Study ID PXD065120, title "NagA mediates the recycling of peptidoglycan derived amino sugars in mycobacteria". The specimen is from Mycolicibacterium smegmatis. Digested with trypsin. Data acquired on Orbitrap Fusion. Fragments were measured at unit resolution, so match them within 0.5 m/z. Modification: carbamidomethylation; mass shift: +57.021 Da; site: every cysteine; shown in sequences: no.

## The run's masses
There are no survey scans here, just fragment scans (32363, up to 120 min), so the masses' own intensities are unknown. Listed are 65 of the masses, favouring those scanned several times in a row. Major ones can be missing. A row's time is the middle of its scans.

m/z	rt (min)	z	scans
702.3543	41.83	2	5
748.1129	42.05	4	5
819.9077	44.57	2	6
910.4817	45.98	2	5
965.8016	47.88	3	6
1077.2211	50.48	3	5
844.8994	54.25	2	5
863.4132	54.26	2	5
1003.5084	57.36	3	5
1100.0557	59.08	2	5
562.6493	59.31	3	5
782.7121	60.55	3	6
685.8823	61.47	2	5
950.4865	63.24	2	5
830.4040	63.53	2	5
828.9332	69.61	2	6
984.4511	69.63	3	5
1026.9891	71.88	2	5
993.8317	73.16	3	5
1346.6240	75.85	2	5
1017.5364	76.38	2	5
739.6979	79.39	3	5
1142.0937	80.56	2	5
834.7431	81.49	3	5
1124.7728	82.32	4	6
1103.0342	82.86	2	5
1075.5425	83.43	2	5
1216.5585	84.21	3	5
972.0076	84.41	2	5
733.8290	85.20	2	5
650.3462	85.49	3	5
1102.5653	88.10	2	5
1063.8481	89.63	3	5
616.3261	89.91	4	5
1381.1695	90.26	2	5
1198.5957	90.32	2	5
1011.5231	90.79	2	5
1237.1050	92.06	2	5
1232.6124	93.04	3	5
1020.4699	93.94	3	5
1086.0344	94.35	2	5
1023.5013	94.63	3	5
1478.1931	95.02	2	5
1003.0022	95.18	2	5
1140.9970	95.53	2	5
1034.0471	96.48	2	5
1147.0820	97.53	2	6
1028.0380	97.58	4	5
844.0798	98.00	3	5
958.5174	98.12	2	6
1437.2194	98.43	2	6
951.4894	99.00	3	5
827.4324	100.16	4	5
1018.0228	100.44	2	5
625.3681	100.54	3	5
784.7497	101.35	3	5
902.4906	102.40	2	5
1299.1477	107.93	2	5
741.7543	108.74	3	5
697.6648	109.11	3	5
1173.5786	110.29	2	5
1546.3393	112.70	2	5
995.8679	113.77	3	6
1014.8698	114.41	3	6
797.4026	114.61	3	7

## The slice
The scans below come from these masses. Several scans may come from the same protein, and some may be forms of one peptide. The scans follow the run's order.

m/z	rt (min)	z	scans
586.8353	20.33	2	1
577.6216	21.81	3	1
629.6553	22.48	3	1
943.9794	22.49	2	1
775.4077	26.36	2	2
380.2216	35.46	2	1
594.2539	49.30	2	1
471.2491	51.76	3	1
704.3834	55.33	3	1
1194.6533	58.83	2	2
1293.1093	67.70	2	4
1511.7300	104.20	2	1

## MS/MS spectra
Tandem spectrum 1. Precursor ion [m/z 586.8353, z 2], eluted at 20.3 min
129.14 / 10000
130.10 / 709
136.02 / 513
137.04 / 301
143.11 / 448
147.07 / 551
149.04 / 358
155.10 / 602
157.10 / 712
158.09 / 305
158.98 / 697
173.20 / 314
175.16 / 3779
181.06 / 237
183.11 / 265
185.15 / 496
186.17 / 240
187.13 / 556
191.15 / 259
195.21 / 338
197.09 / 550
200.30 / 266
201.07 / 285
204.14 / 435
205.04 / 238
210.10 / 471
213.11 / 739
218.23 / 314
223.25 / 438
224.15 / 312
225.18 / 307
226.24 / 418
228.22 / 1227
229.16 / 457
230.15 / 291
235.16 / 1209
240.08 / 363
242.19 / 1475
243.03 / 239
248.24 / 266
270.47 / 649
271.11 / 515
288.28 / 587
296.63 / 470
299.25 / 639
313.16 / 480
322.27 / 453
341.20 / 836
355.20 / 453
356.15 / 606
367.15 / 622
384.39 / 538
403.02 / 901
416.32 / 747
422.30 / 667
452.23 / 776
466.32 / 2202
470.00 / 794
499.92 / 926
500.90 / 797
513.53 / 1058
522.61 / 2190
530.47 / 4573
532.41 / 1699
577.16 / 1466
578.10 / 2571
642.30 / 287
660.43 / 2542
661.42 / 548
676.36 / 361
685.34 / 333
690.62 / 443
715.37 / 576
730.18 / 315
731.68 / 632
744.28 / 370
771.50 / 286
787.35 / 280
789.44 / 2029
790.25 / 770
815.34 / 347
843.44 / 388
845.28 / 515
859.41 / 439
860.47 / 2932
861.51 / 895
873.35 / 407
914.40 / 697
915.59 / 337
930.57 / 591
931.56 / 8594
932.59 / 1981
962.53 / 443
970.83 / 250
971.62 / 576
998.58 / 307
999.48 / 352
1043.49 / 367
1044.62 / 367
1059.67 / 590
Possible peptides:
  LKAAEKELDR (confidence 99%)
Protein: Alanine--tRNA ligase (alaS, A0QWQ4)
Fragment ions:
y1 175.16
b2 242.19
b4 384.39
y8 2+ 466.32
b9 2+ 499.92
b5 513.53
y9 2+ 530.47
y4 532.41
prec-H2O 2+ 578.10
y5 660.43
y5 isotope 661.42
y6-H2O 771.50
y6 789.44
y6 isotope 790.25
y7-NH3 843.44
y7 860.47
y7 isotope 861.51
y8 931.56
y8 isotope 932.59
b9 998.58
y9 1059.67

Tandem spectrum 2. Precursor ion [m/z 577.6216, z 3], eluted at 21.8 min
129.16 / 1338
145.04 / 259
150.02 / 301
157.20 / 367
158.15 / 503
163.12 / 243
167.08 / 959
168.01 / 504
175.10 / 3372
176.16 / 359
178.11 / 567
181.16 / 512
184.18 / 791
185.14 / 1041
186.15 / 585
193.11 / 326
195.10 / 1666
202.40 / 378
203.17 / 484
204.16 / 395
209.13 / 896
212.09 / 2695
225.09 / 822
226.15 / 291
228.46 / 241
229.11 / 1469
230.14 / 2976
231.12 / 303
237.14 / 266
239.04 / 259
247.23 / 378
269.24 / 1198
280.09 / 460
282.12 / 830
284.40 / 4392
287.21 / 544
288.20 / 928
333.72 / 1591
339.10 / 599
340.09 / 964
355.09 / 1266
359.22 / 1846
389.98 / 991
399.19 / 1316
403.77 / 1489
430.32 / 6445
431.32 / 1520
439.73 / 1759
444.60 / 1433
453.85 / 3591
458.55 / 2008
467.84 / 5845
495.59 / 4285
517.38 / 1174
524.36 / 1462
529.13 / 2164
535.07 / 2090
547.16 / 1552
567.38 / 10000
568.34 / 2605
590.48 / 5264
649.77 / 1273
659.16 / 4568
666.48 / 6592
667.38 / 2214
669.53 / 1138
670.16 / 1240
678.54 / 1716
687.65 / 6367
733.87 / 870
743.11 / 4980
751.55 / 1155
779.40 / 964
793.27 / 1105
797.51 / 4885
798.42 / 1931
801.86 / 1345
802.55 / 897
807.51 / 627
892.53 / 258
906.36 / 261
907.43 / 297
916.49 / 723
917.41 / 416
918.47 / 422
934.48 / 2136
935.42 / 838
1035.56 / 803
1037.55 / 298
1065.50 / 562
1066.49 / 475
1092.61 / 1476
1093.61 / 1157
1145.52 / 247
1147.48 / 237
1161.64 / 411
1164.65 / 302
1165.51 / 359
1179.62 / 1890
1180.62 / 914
Possible peptides:
  GATQGHSGTHMVHAALR (confidence 99%)
Protein: Alanine--tRNA ligase (alaS, A0QWQ4)
Fragment ions:
b2 129.16
y1-H2O 157.20
y1-NH3 158.15
y1 175.10
b3-H2O 212.09
b3 230.14
y5 2+ 284.40
y2 288.20
y6 2+ 333.72
y3 359.22
b9 2+ or y7 2+ 399.19
y4 430.32
y4 isotope 431.32
y12 3+ 439.73
y8 2+ or b10 2+ 467.84
b11-H2O 2+ or a6 524.36
y10 2+ 547.16
y5 567.38
y5 isotope 568.34
y11 2+ 590.48
y12 2+ 659.16
y6 666.48
y6 isotope 667.38
y13 2+ 687.65
y14 2+ 751.55
y7 797.51
y7 isotope 798.42
y15 2+ 801.86
b10 or y8 934.48
y9 1035.56
b11 1065.50
b11 isotope 1066.49
y10 1092.61
y10 isotope 1093.61
y11-H2O 1161.64
b12 1164.65
y11 1179.62
y11 isotope 1180.62

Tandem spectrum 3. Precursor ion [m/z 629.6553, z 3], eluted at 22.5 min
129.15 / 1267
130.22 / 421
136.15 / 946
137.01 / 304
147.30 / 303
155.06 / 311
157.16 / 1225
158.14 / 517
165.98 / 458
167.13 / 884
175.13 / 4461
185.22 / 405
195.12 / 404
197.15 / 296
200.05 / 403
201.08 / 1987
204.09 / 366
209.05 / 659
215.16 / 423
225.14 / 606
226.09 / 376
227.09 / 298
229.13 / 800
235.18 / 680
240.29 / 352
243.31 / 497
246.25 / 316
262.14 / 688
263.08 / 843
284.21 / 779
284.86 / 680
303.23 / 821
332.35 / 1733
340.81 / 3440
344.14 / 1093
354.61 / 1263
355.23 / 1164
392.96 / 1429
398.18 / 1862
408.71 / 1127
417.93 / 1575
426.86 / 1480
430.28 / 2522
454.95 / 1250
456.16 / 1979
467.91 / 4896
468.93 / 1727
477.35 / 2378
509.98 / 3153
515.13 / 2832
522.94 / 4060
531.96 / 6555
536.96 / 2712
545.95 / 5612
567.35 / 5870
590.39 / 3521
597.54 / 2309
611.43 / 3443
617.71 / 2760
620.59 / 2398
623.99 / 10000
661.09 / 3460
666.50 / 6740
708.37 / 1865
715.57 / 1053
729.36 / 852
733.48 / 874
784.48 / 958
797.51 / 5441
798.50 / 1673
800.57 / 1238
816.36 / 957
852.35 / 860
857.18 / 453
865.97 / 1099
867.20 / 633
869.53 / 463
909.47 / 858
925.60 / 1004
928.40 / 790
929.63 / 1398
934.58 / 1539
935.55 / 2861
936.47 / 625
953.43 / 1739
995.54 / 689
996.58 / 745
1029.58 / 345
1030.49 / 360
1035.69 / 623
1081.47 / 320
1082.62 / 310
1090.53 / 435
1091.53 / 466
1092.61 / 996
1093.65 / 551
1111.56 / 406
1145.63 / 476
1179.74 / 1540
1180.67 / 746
Against scan 2, the neutral mass is about 156.10 Da heavier. Shared peaks include that scan's y5, y5 2+, y6, y7, y9, y10, y11 and y11 2+.
Possible peptides:
  RGATQGHSGTHMVHAALR (confidence 99%)
Protein: Alanine--tRNA ligase (alaS, A0QWQ4)
Fragment ions:
a1 129.15
y1-H2O 157.16
y1 175.13
b2-NH3 197.15
y5 2+ 284.21
b7 2+ 354.61
b8 2+ 398.18
b9-H2O 2+ 417.93
b9 2+ 426.86
y4 430.28
y8 2+ 467.91
b10 2+ 477.35
b11-H2O 2+ 536.96
b11 2+ 545.95
y5 567.35
y11 2+ 590.39
b12 2+ 611.43
prec-H2O 3+ 623.99
b13 2+ 661.09
y6 666.50
b7 708.37
b14 2+ 729.36
y7 797.51
y7 isotope 798.50
b16 2+ 800.57
b9 852.35
y17 2+ 865.97
y8 934.58
b10 953.43
y9 1035.69
b11 1090.53
y10 1092.61
y10 isotope 1093.65
y11 1179.74
y11 isotope 1180.67

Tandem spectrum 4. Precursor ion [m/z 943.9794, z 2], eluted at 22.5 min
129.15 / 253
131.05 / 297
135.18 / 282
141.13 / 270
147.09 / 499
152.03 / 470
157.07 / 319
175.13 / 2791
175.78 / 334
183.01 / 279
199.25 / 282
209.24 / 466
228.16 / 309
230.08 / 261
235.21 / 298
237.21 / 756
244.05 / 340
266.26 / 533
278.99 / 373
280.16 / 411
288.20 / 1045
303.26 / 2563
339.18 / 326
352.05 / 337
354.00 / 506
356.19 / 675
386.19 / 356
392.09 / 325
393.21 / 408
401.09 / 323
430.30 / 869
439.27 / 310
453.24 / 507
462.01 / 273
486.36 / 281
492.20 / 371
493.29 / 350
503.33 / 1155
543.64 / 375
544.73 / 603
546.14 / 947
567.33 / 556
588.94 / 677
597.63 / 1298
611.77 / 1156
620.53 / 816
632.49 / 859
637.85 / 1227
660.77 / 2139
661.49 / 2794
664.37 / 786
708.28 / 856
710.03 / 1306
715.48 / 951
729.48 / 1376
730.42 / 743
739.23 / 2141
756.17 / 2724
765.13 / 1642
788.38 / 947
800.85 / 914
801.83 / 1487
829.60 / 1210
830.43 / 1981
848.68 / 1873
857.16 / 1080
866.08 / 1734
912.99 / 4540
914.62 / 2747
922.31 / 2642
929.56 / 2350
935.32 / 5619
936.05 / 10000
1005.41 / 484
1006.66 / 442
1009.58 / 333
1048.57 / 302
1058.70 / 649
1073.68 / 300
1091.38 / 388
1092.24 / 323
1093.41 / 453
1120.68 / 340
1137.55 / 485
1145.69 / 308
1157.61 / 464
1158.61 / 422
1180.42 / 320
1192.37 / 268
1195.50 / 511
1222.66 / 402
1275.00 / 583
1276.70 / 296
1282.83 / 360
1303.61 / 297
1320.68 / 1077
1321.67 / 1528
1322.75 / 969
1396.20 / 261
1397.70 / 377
Same neutral mass as scan 3, in a different charge state and at about the same time. Shared peaks include scan 3's b7, b13 2+, b14 2+, y1, y4, y5 and y17 2+.
Possible peptides:
  RGATQGHSGTHMVHAALR (confidence 99%)
Protein: Alanine--tRNA ligase (alaS, A0QWQ4)
Fragment ions:
a1 129.15
y1-H2O 157.07
y1 175.13
y2 288.20
b4 386.19
y4 430.30
a5 486.36
y5 567.33
b13 2+ 660.77
b7 708.28
b14 2+ 729.48
b15 2+ 765.13
y15 2+ 801.83
b17 2+ or y17-H2O 2+ 857.16
y17 2+ 866.08
prec-H2O 2+ 935.32
b13-NH3 1303.61
b13 1320.68

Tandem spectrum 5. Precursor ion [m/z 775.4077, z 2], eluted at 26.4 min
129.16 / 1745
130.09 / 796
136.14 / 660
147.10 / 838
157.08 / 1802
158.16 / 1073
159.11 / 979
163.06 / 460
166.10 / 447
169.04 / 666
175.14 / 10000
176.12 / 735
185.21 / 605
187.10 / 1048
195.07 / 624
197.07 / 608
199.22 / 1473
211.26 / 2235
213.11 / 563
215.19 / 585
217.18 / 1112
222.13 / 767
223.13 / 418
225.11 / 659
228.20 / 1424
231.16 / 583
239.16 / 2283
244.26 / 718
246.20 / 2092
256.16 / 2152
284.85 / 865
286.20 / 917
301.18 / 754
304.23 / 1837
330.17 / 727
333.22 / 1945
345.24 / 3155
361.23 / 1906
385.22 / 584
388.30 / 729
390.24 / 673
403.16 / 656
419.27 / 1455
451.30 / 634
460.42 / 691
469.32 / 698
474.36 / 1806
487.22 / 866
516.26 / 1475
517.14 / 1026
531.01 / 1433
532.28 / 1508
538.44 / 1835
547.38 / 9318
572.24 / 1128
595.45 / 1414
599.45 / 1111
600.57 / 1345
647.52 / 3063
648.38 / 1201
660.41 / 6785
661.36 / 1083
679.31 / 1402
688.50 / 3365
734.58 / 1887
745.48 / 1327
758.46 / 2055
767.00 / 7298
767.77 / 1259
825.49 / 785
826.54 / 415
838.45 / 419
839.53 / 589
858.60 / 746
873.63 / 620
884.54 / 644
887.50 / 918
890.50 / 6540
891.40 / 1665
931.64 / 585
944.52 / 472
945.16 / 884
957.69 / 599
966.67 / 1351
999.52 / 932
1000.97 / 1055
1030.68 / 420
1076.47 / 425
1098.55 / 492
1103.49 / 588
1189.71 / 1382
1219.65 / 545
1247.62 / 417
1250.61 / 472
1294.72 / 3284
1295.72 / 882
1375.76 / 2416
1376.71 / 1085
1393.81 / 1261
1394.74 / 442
Possible peptides:
  RVPVVSHDGLEADR (confidence 99%)
Protein: Alanine--tRNA ligase (alaS, A0QWQ4)
Fragment ions:
a1 129.16
y1-H2O 157.08
y1 175.14
a2 228.20
b2-NH3 239.16
b2 256.16
y3 361.23
b9 2+ 474.36
b10 2+ 531.01
b11 2+ 595.45
y11 2+ 599.45
y6 660.41
y6 isotope 661.36
b13 2+ or y13-H2O 2+ 688.50
b7-NH3 758.46
b8-NH3 873.63
b8 890.50
b8 isotope 891.40
y9 999.52
y10 1098.55
b11 1189.71
y12 1294.72
y12 isotope 1295.72
b13 1375.76
y13 1393.81
y13 isotope 1394.74

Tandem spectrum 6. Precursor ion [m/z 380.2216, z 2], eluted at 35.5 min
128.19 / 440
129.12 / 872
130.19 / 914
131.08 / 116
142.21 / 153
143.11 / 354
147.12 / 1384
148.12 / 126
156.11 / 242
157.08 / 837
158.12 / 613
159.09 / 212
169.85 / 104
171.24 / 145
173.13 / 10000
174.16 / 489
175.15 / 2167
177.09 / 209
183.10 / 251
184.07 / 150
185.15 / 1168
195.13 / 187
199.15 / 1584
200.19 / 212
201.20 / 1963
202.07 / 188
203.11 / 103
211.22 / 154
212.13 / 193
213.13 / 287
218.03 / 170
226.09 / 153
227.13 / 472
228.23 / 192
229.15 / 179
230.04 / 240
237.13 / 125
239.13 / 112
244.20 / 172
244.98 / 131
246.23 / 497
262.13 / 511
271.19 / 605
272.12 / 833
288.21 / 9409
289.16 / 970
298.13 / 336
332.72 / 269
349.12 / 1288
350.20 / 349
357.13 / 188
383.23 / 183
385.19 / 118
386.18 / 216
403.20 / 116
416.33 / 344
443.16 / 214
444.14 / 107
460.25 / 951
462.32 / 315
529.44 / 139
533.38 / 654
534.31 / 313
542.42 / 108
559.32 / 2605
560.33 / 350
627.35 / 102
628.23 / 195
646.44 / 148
Possible peptides:
  SLVGDIR (confidence 98%)
Protein: Alanine--tRNA ligase (alaS, A0QWQ4)
Fragment ions:
y1-H2O 157.08
a2 173.13
y1 175.15
b2-H2O 183.10
b2 201.20
a3 272.12
y2 288.21
y3-NH3 386.18
y4-NH3 443.16
y4 460.25
y5 559.32
y5 isotope 560.33

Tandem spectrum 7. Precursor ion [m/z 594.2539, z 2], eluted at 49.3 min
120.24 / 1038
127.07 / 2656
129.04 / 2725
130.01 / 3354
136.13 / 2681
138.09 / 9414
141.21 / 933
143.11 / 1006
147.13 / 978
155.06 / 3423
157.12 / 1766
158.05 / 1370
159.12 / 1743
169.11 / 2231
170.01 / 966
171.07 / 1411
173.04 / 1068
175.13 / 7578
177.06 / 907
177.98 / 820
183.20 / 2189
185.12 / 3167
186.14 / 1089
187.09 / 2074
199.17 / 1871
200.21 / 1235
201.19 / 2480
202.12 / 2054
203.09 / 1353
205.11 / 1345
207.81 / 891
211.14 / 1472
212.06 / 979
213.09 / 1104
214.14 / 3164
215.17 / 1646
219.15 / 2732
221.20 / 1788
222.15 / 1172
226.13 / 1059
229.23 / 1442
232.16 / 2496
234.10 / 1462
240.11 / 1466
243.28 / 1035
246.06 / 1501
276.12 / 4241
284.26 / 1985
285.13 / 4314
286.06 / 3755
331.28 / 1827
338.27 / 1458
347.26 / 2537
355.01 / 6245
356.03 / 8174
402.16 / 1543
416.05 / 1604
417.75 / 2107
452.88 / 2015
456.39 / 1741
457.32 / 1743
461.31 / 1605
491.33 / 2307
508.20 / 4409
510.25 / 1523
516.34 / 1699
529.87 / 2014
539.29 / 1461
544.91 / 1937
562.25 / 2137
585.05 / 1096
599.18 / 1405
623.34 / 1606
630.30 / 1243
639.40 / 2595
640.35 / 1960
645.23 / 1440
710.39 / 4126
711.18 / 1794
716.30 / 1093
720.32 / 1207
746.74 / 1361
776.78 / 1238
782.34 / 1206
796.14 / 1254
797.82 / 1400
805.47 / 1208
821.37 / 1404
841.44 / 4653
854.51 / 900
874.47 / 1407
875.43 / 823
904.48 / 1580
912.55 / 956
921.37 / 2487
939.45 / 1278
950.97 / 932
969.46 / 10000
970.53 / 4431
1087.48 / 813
Possible peptides:
  AM[+15.9949]GAMAMFGER (confidence 99%)
Protein: Alanine--tRNA ligase (alaS, A0QWQ4)
Fragment ions:
immonium F 120.24
y1-H2O 157.12
y1 175.13
b2-H2O 201.19
b2 219.15
b3 276.12
b4 347.26
y6 2+ 356.03
y4-NH3 491.33
y4 508.20
y5 639.40
y6 710.39
y7 841.44
y8 912.55
y9 969.46
y9 isotope 970.53

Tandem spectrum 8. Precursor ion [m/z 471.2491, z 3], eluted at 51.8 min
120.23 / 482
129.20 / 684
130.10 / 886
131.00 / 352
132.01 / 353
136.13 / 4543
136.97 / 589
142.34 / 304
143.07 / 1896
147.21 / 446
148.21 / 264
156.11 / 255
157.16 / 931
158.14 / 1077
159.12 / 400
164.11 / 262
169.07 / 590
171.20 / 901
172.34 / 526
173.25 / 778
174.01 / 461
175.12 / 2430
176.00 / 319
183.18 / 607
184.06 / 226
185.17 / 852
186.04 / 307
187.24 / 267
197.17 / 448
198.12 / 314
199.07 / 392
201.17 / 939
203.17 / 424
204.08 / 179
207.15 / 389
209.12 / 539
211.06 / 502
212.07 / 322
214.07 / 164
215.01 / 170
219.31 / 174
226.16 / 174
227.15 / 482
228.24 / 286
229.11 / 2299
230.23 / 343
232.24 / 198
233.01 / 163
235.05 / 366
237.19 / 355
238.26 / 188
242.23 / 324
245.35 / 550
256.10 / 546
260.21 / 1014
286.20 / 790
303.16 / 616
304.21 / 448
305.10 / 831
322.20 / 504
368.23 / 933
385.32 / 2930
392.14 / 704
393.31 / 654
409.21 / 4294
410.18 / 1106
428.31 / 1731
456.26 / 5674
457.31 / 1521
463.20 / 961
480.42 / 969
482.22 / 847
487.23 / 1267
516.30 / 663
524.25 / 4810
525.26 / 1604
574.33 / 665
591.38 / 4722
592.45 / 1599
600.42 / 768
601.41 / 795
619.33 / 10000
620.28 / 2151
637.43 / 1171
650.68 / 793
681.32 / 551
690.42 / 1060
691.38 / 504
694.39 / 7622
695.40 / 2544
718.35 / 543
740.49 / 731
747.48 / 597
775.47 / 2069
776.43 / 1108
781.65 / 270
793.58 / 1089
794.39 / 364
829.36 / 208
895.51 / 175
Possible peptides:
  RVEAYVGLDSFR (confidence 99%)
Protein: Alanine--tRNA ligase (alaS, A0QWQ4)
Fragment ions:
immonium Y 136.13
y1-H2O 157.16
y1-NH3 158.14
y1 175.12
b4 2+ 229.11
b2 256.10
y2 322.20
b3-NH3 368.23
b3 385.32
y3 409.21
y3 isotope 410.18
a4 428.31
b4 456.26
b4 isotope 457.31
y4 524.25
y4 isotope 525.26
a5 591.38
b5 or b11 2+ 619.33
y5 637.43
y6 694.39
y6 isotope 695.40
b6 718.35
b7 775.47
b7 isotope 776.43
y7 793.58
y7 isotope 794.39

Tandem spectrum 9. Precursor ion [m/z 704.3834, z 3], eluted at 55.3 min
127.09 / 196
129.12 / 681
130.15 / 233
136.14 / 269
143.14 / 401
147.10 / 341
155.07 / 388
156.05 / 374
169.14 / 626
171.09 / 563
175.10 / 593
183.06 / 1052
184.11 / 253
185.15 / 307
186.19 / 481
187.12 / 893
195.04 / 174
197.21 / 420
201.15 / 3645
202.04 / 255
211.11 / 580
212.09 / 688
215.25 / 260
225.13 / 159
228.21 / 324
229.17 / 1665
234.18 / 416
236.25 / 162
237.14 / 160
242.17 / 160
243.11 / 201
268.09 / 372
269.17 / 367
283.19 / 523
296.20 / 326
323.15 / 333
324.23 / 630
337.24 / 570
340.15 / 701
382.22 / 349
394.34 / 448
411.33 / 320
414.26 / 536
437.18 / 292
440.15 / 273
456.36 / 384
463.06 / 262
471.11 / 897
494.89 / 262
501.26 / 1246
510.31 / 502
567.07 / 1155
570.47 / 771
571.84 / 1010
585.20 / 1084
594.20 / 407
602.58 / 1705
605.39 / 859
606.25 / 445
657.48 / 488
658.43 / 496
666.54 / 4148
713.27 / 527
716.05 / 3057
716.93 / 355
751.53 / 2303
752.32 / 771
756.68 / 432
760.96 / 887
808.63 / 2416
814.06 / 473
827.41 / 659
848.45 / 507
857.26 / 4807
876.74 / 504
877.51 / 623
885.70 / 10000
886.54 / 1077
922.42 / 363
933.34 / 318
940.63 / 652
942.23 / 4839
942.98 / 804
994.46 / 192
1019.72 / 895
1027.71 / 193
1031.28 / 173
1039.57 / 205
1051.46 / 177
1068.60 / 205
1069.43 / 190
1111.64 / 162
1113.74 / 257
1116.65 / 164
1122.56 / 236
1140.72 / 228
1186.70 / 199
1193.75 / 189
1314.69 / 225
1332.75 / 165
Possible peptides:
  EVLGPNAVQAGSLNRPGYLR (confidence 99%)
Protein: Alanine--tRNA ligase (alaS, A0QWQ4)
Fragment ions:
immonium Y 136.14
y1 175.10
a2 201.15
b2-H2O 211.11
b2 229.17
b3-H2O 324.23
y10 2+ 567.07
y16 3+ 571.84
y11 2+ 602.58
y5 605.39
y5 isotope 606.25
y12 2+ 666.54
y13 2+ 716.05
y14 2+ 751.53
y15 2+ 808.63
y16 2+ 857.26
y17 2+ 885.70
y18 2+ 942.23

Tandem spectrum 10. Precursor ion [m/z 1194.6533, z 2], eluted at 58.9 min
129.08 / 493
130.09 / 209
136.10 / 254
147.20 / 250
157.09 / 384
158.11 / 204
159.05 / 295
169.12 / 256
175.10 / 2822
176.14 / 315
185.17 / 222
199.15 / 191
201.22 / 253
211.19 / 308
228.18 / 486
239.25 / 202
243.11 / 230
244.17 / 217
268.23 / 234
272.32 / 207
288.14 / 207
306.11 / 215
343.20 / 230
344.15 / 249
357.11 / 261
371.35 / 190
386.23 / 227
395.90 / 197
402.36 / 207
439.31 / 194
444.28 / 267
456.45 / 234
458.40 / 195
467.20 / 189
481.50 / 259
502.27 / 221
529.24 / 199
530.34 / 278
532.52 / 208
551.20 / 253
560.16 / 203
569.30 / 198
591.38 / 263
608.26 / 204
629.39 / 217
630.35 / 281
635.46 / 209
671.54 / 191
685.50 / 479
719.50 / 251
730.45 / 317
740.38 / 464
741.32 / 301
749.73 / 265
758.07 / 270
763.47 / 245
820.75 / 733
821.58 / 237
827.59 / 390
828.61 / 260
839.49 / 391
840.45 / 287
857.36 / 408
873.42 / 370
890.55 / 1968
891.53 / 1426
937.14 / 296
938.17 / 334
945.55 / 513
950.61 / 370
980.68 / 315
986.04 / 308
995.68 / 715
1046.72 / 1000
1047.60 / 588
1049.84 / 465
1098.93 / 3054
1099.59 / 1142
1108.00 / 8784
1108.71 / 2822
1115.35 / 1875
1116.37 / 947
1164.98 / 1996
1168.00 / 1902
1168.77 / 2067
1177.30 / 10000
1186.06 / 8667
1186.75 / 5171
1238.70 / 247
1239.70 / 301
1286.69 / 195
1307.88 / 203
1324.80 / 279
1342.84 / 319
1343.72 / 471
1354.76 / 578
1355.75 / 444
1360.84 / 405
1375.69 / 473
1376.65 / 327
Compared with scan 5, the neutral mass is about 838.49 Da heavier. Shared peaks include scan 5's b8, b13 and y1.
Possible peptides:
  RVPVVSHDGLEADRVELILDR (confidence 99%)
Protein: Alanine--tRNA ligase (alaS, A0QWQ4)
Fragment ions:
a1 129.08
y1-H2O 157.09
y1 175.10
a2 228.18
b2-NH3 239.25
y3-NH3 386.23
y5 629.39
y6-H2O 740.38
y7-H2O 839.49
y7 857.36
b8-NH3 873.42
b8 890.55
b8 isotope 891.53
y8-H2O 995.68
b20 2+ or y20-H2O 2+ 1108.00
prec-H2O 2+ 1186.06
b13 1375.69
b13 isotope 1376.65

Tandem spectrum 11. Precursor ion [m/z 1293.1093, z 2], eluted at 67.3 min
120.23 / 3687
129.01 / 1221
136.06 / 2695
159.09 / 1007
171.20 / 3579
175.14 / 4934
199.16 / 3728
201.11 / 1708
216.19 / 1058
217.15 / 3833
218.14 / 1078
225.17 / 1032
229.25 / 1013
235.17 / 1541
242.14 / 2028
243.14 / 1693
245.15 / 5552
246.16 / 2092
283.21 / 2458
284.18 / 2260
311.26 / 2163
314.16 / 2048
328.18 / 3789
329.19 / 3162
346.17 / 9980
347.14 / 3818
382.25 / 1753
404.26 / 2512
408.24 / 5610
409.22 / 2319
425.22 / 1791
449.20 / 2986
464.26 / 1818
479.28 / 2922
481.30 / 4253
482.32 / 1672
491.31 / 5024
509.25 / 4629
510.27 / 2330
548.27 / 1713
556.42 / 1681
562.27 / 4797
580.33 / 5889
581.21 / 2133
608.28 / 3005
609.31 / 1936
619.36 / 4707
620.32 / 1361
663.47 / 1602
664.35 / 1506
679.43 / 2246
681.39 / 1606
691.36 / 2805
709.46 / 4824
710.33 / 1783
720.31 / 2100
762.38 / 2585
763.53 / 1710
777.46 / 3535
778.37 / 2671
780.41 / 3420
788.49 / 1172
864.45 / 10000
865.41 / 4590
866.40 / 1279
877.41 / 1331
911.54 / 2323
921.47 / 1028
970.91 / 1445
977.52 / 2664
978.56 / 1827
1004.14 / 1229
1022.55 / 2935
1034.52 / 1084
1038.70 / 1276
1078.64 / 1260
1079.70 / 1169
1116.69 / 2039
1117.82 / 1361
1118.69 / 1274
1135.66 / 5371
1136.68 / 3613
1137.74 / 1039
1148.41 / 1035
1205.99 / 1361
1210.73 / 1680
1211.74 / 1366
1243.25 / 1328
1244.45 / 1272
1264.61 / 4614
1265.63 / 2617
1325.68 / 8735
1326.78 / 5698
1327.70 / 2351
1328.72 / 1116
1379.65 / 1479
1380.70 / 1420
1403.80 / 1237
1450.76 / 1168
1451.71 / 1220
Possible peptides:
  TPFYAEAGGQIADEGTISGTGASGTAR (confidence 99%)
Protein: Alanine--tRNA ligase (alaS, A0QWQ4)
Fragment ions:
immonium F 120.23
immonium Y 136.06
a2 171.20
y1 175.14
b2 199.16
y2 246.16
b3-H2O 328.18
b3 346.17
y4 404.26
a4 481.30
y5 491.31
b4 509.25
y6 or b5-H2O 562.27
b5 580.33
b5 isotope 581.21
y7 619.36
y7 isotope 620.32
a6 681.39
b6-H2O 691.36
b6 709.46
b6 isotope 710.33
y8 720.31
b7-H2O 762.38
y9 777.46
b7 780.41
y10 864.45
y10 isotope 865.41
y11 977.52
y11 isotope 978.56
b10 1022.55
y12 1078.64
y13 1135.66
y13 isotope 1136.68
y14 1264.61
y14 isotope 1265.63
y15 1379.65
y15 isotope 1380.70
y16 1450.76
y16 isotope 1451.71

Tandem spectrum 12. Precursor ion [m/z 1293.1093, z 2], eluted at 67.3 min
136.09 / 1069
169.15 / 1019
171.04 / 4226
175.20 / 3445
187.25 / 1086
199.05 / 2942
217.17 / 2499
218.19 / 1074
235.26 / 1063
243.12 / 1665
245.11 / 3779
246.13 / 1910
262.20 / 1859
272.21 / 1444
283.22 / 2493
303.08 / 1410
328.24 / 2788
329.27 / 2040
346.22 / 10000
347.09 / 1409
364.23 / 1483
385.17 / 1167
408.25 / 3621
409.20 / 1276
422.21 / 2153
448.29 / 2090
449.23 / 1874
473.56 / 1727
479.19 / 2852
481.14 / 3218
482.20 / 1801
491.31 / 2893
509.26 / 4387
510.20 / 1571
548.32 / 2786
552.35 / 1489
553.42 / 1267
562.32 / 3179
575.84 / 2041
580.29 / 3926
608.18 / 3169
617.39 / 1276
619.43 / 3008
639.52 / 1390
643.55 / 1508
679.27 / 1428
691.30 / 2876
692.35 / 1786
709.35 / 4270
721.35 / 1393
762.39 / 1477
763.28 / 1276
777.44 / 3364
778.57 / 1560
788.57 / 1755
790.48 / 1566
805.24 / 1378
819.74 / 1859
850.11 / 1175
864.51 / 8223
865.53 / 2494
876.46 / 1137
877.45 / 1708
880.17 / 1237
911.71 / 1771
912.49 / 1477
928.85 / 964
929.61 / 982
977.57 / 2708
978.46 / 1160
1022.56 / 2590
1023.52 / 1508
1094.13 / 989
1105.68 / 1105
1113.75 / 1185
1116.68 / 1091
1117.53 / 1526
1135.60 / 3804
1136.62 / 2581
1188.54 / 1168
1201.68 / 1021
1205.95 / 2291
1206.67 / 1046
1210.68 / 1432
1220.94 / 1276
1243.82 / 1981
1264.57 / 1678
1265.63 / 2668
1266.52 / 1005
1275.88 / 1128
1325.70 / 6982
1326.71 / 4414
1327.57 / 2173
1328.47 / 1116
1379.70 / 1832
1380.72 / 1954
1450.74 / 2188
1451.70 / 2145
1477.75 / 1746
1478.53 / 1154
Same precursor as scan 11 and at about the same time. The peaks in common include scan 11's y1, y7, y9, y10, y11, y14, y15 and y16.
Possible peptides:
  TPFYAEAGGQIADEGTISGTGASGTAR (confidence 99%)
Protein: Alanine--tRNA ligase (alaS, A0QWQ4)
Fragment ions:
immonium Y 136.09
a2 171.04
y1 175.20
b2 199.05
b3-H2O 328.24
b3 346.22
y5 or b4-H2O 491.31
b4 509.26
b4 isotope 510.20
a5 552.35
y6 562.32
b5 580.29
y7 619.43
b6-H2O 691.30
b6 709.35
b7-H2O 762.39
y9 777.44
y9 isotope 778.57
y10 864.51
y10 isotope 865.53
b9-H2O 876.46
y11 977.57
y11 isotope 978.46
b10 1022.56
b10 isotope 1023.52
b11-H2O 1117.53
y13 or b11 1135.60
b12-H2O 1188.54
b12 1206.67
y14 1264.57
y15 1379.70
y15 isotope 1380.72
y16 1450.74
y16 isotope 1451.70

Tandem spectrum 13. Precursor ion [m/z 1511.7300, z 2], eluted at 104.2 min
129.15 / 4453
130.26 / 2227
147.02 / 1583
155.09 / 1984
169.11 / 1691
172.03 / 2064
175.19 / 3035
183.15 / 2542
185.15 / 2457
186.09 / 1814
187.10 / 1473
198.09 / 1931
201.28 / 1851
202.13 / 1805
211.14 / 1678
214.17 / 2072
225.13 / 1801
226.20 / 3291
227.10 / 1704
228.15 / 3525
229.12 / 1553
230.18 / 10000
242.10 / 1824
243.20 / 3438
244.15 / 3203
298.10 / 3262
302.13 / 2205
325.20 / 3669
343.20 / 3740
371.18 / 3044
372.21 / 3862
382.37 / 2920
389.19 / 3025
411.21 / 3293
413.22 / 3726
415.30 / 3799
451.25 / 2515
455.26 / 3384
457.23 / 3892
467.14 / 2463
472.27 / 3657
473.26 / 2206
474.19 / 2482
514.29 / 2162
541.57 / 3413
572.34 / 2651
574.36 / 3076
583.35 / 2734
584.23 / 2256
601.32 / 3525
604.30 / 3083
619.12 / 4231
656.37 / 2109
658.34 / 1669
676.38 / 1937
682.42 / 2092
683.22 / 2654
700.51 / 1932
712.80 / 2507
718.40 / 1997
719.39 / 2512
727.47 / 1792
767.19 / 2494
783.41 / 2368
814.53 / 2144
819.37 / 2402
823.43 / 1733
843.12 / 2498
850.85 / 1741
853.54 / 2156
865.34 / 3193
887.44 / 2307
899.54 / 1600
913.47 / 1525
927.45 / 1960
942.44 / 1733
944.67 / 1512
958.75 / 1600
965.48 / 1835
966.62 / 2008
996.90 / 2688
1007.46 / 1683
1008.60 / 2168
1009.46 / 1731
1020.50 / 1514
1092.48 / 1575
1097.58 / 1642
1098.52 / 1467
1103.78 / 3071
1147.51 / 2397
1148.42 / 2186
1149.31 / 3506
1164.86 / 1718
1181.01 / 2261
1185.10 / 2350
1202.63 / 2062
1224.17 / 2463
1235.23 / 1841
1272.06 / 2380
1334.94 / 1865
Possible peptides:
  TQIEEVTNQAVEADYEVHTFVTELEK (confidence 99%)
Protein: Alanine--tRNA ligase (alaS, A0QWQ4)
Fragment ions:
y1-H2O 129.15
y1 147.02
b2 230.18
b3-H2O 325.20
b3 343.20
y3 389.19
b4-NH3 455.26
b4 472.27
b5-H2O 583.35
b5 601.32
b6-H2O 682.42
b6 or y6-H2O 700.51
y6 718.40
b7-H2O 783.41
a8 887.44
y8 966.62
b10-NH3 1097.58
y9 1103.78
y10 1202.63

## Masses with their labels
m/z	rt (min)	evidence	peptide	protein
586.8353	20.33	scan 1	LKAAEKELDR	alaS
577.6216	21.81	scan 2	GATQGHSGTHMVHAALR	alaS
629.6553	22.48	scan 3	RGATQGHSGTHMVHAALR	alaS
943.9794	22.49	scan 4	RGATQGHSGTHMVHAALR	alaS
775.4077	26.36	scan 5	RVPVVSHDGLEADR	alaS
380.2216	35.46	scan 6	SLVGDIR	alaS
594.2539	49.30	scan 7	AM[+15.9949]GAMAMFGER	alaS
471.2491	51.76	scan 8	RVEAYVGLDSFR	alaS
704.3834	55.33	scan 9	EVLGPNAVQAGSLNRPGYLR	alaS
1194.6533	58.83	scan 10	RVPVVSHDGLEADRVELILDR	alaS
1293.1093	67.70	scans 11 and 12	TPFYAEAGGQIADEGTISGTGASGTAR	alaS
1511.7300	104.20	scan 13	TQIEEVTNQAVEADYEVHTFVTELEK	alaS

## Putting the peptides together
- Scans 1, 2, 3, 4, 5, 6, 7, 8, 9, 10, 11, 12 and 13: 11 peptides of Alanine--tRNA ligase (alaS, A0QWQ4). These scans cover residues 486-533, 574-611, 626-651, 654-664, 711-722, 756-765 and 806-812 of its 896 residues.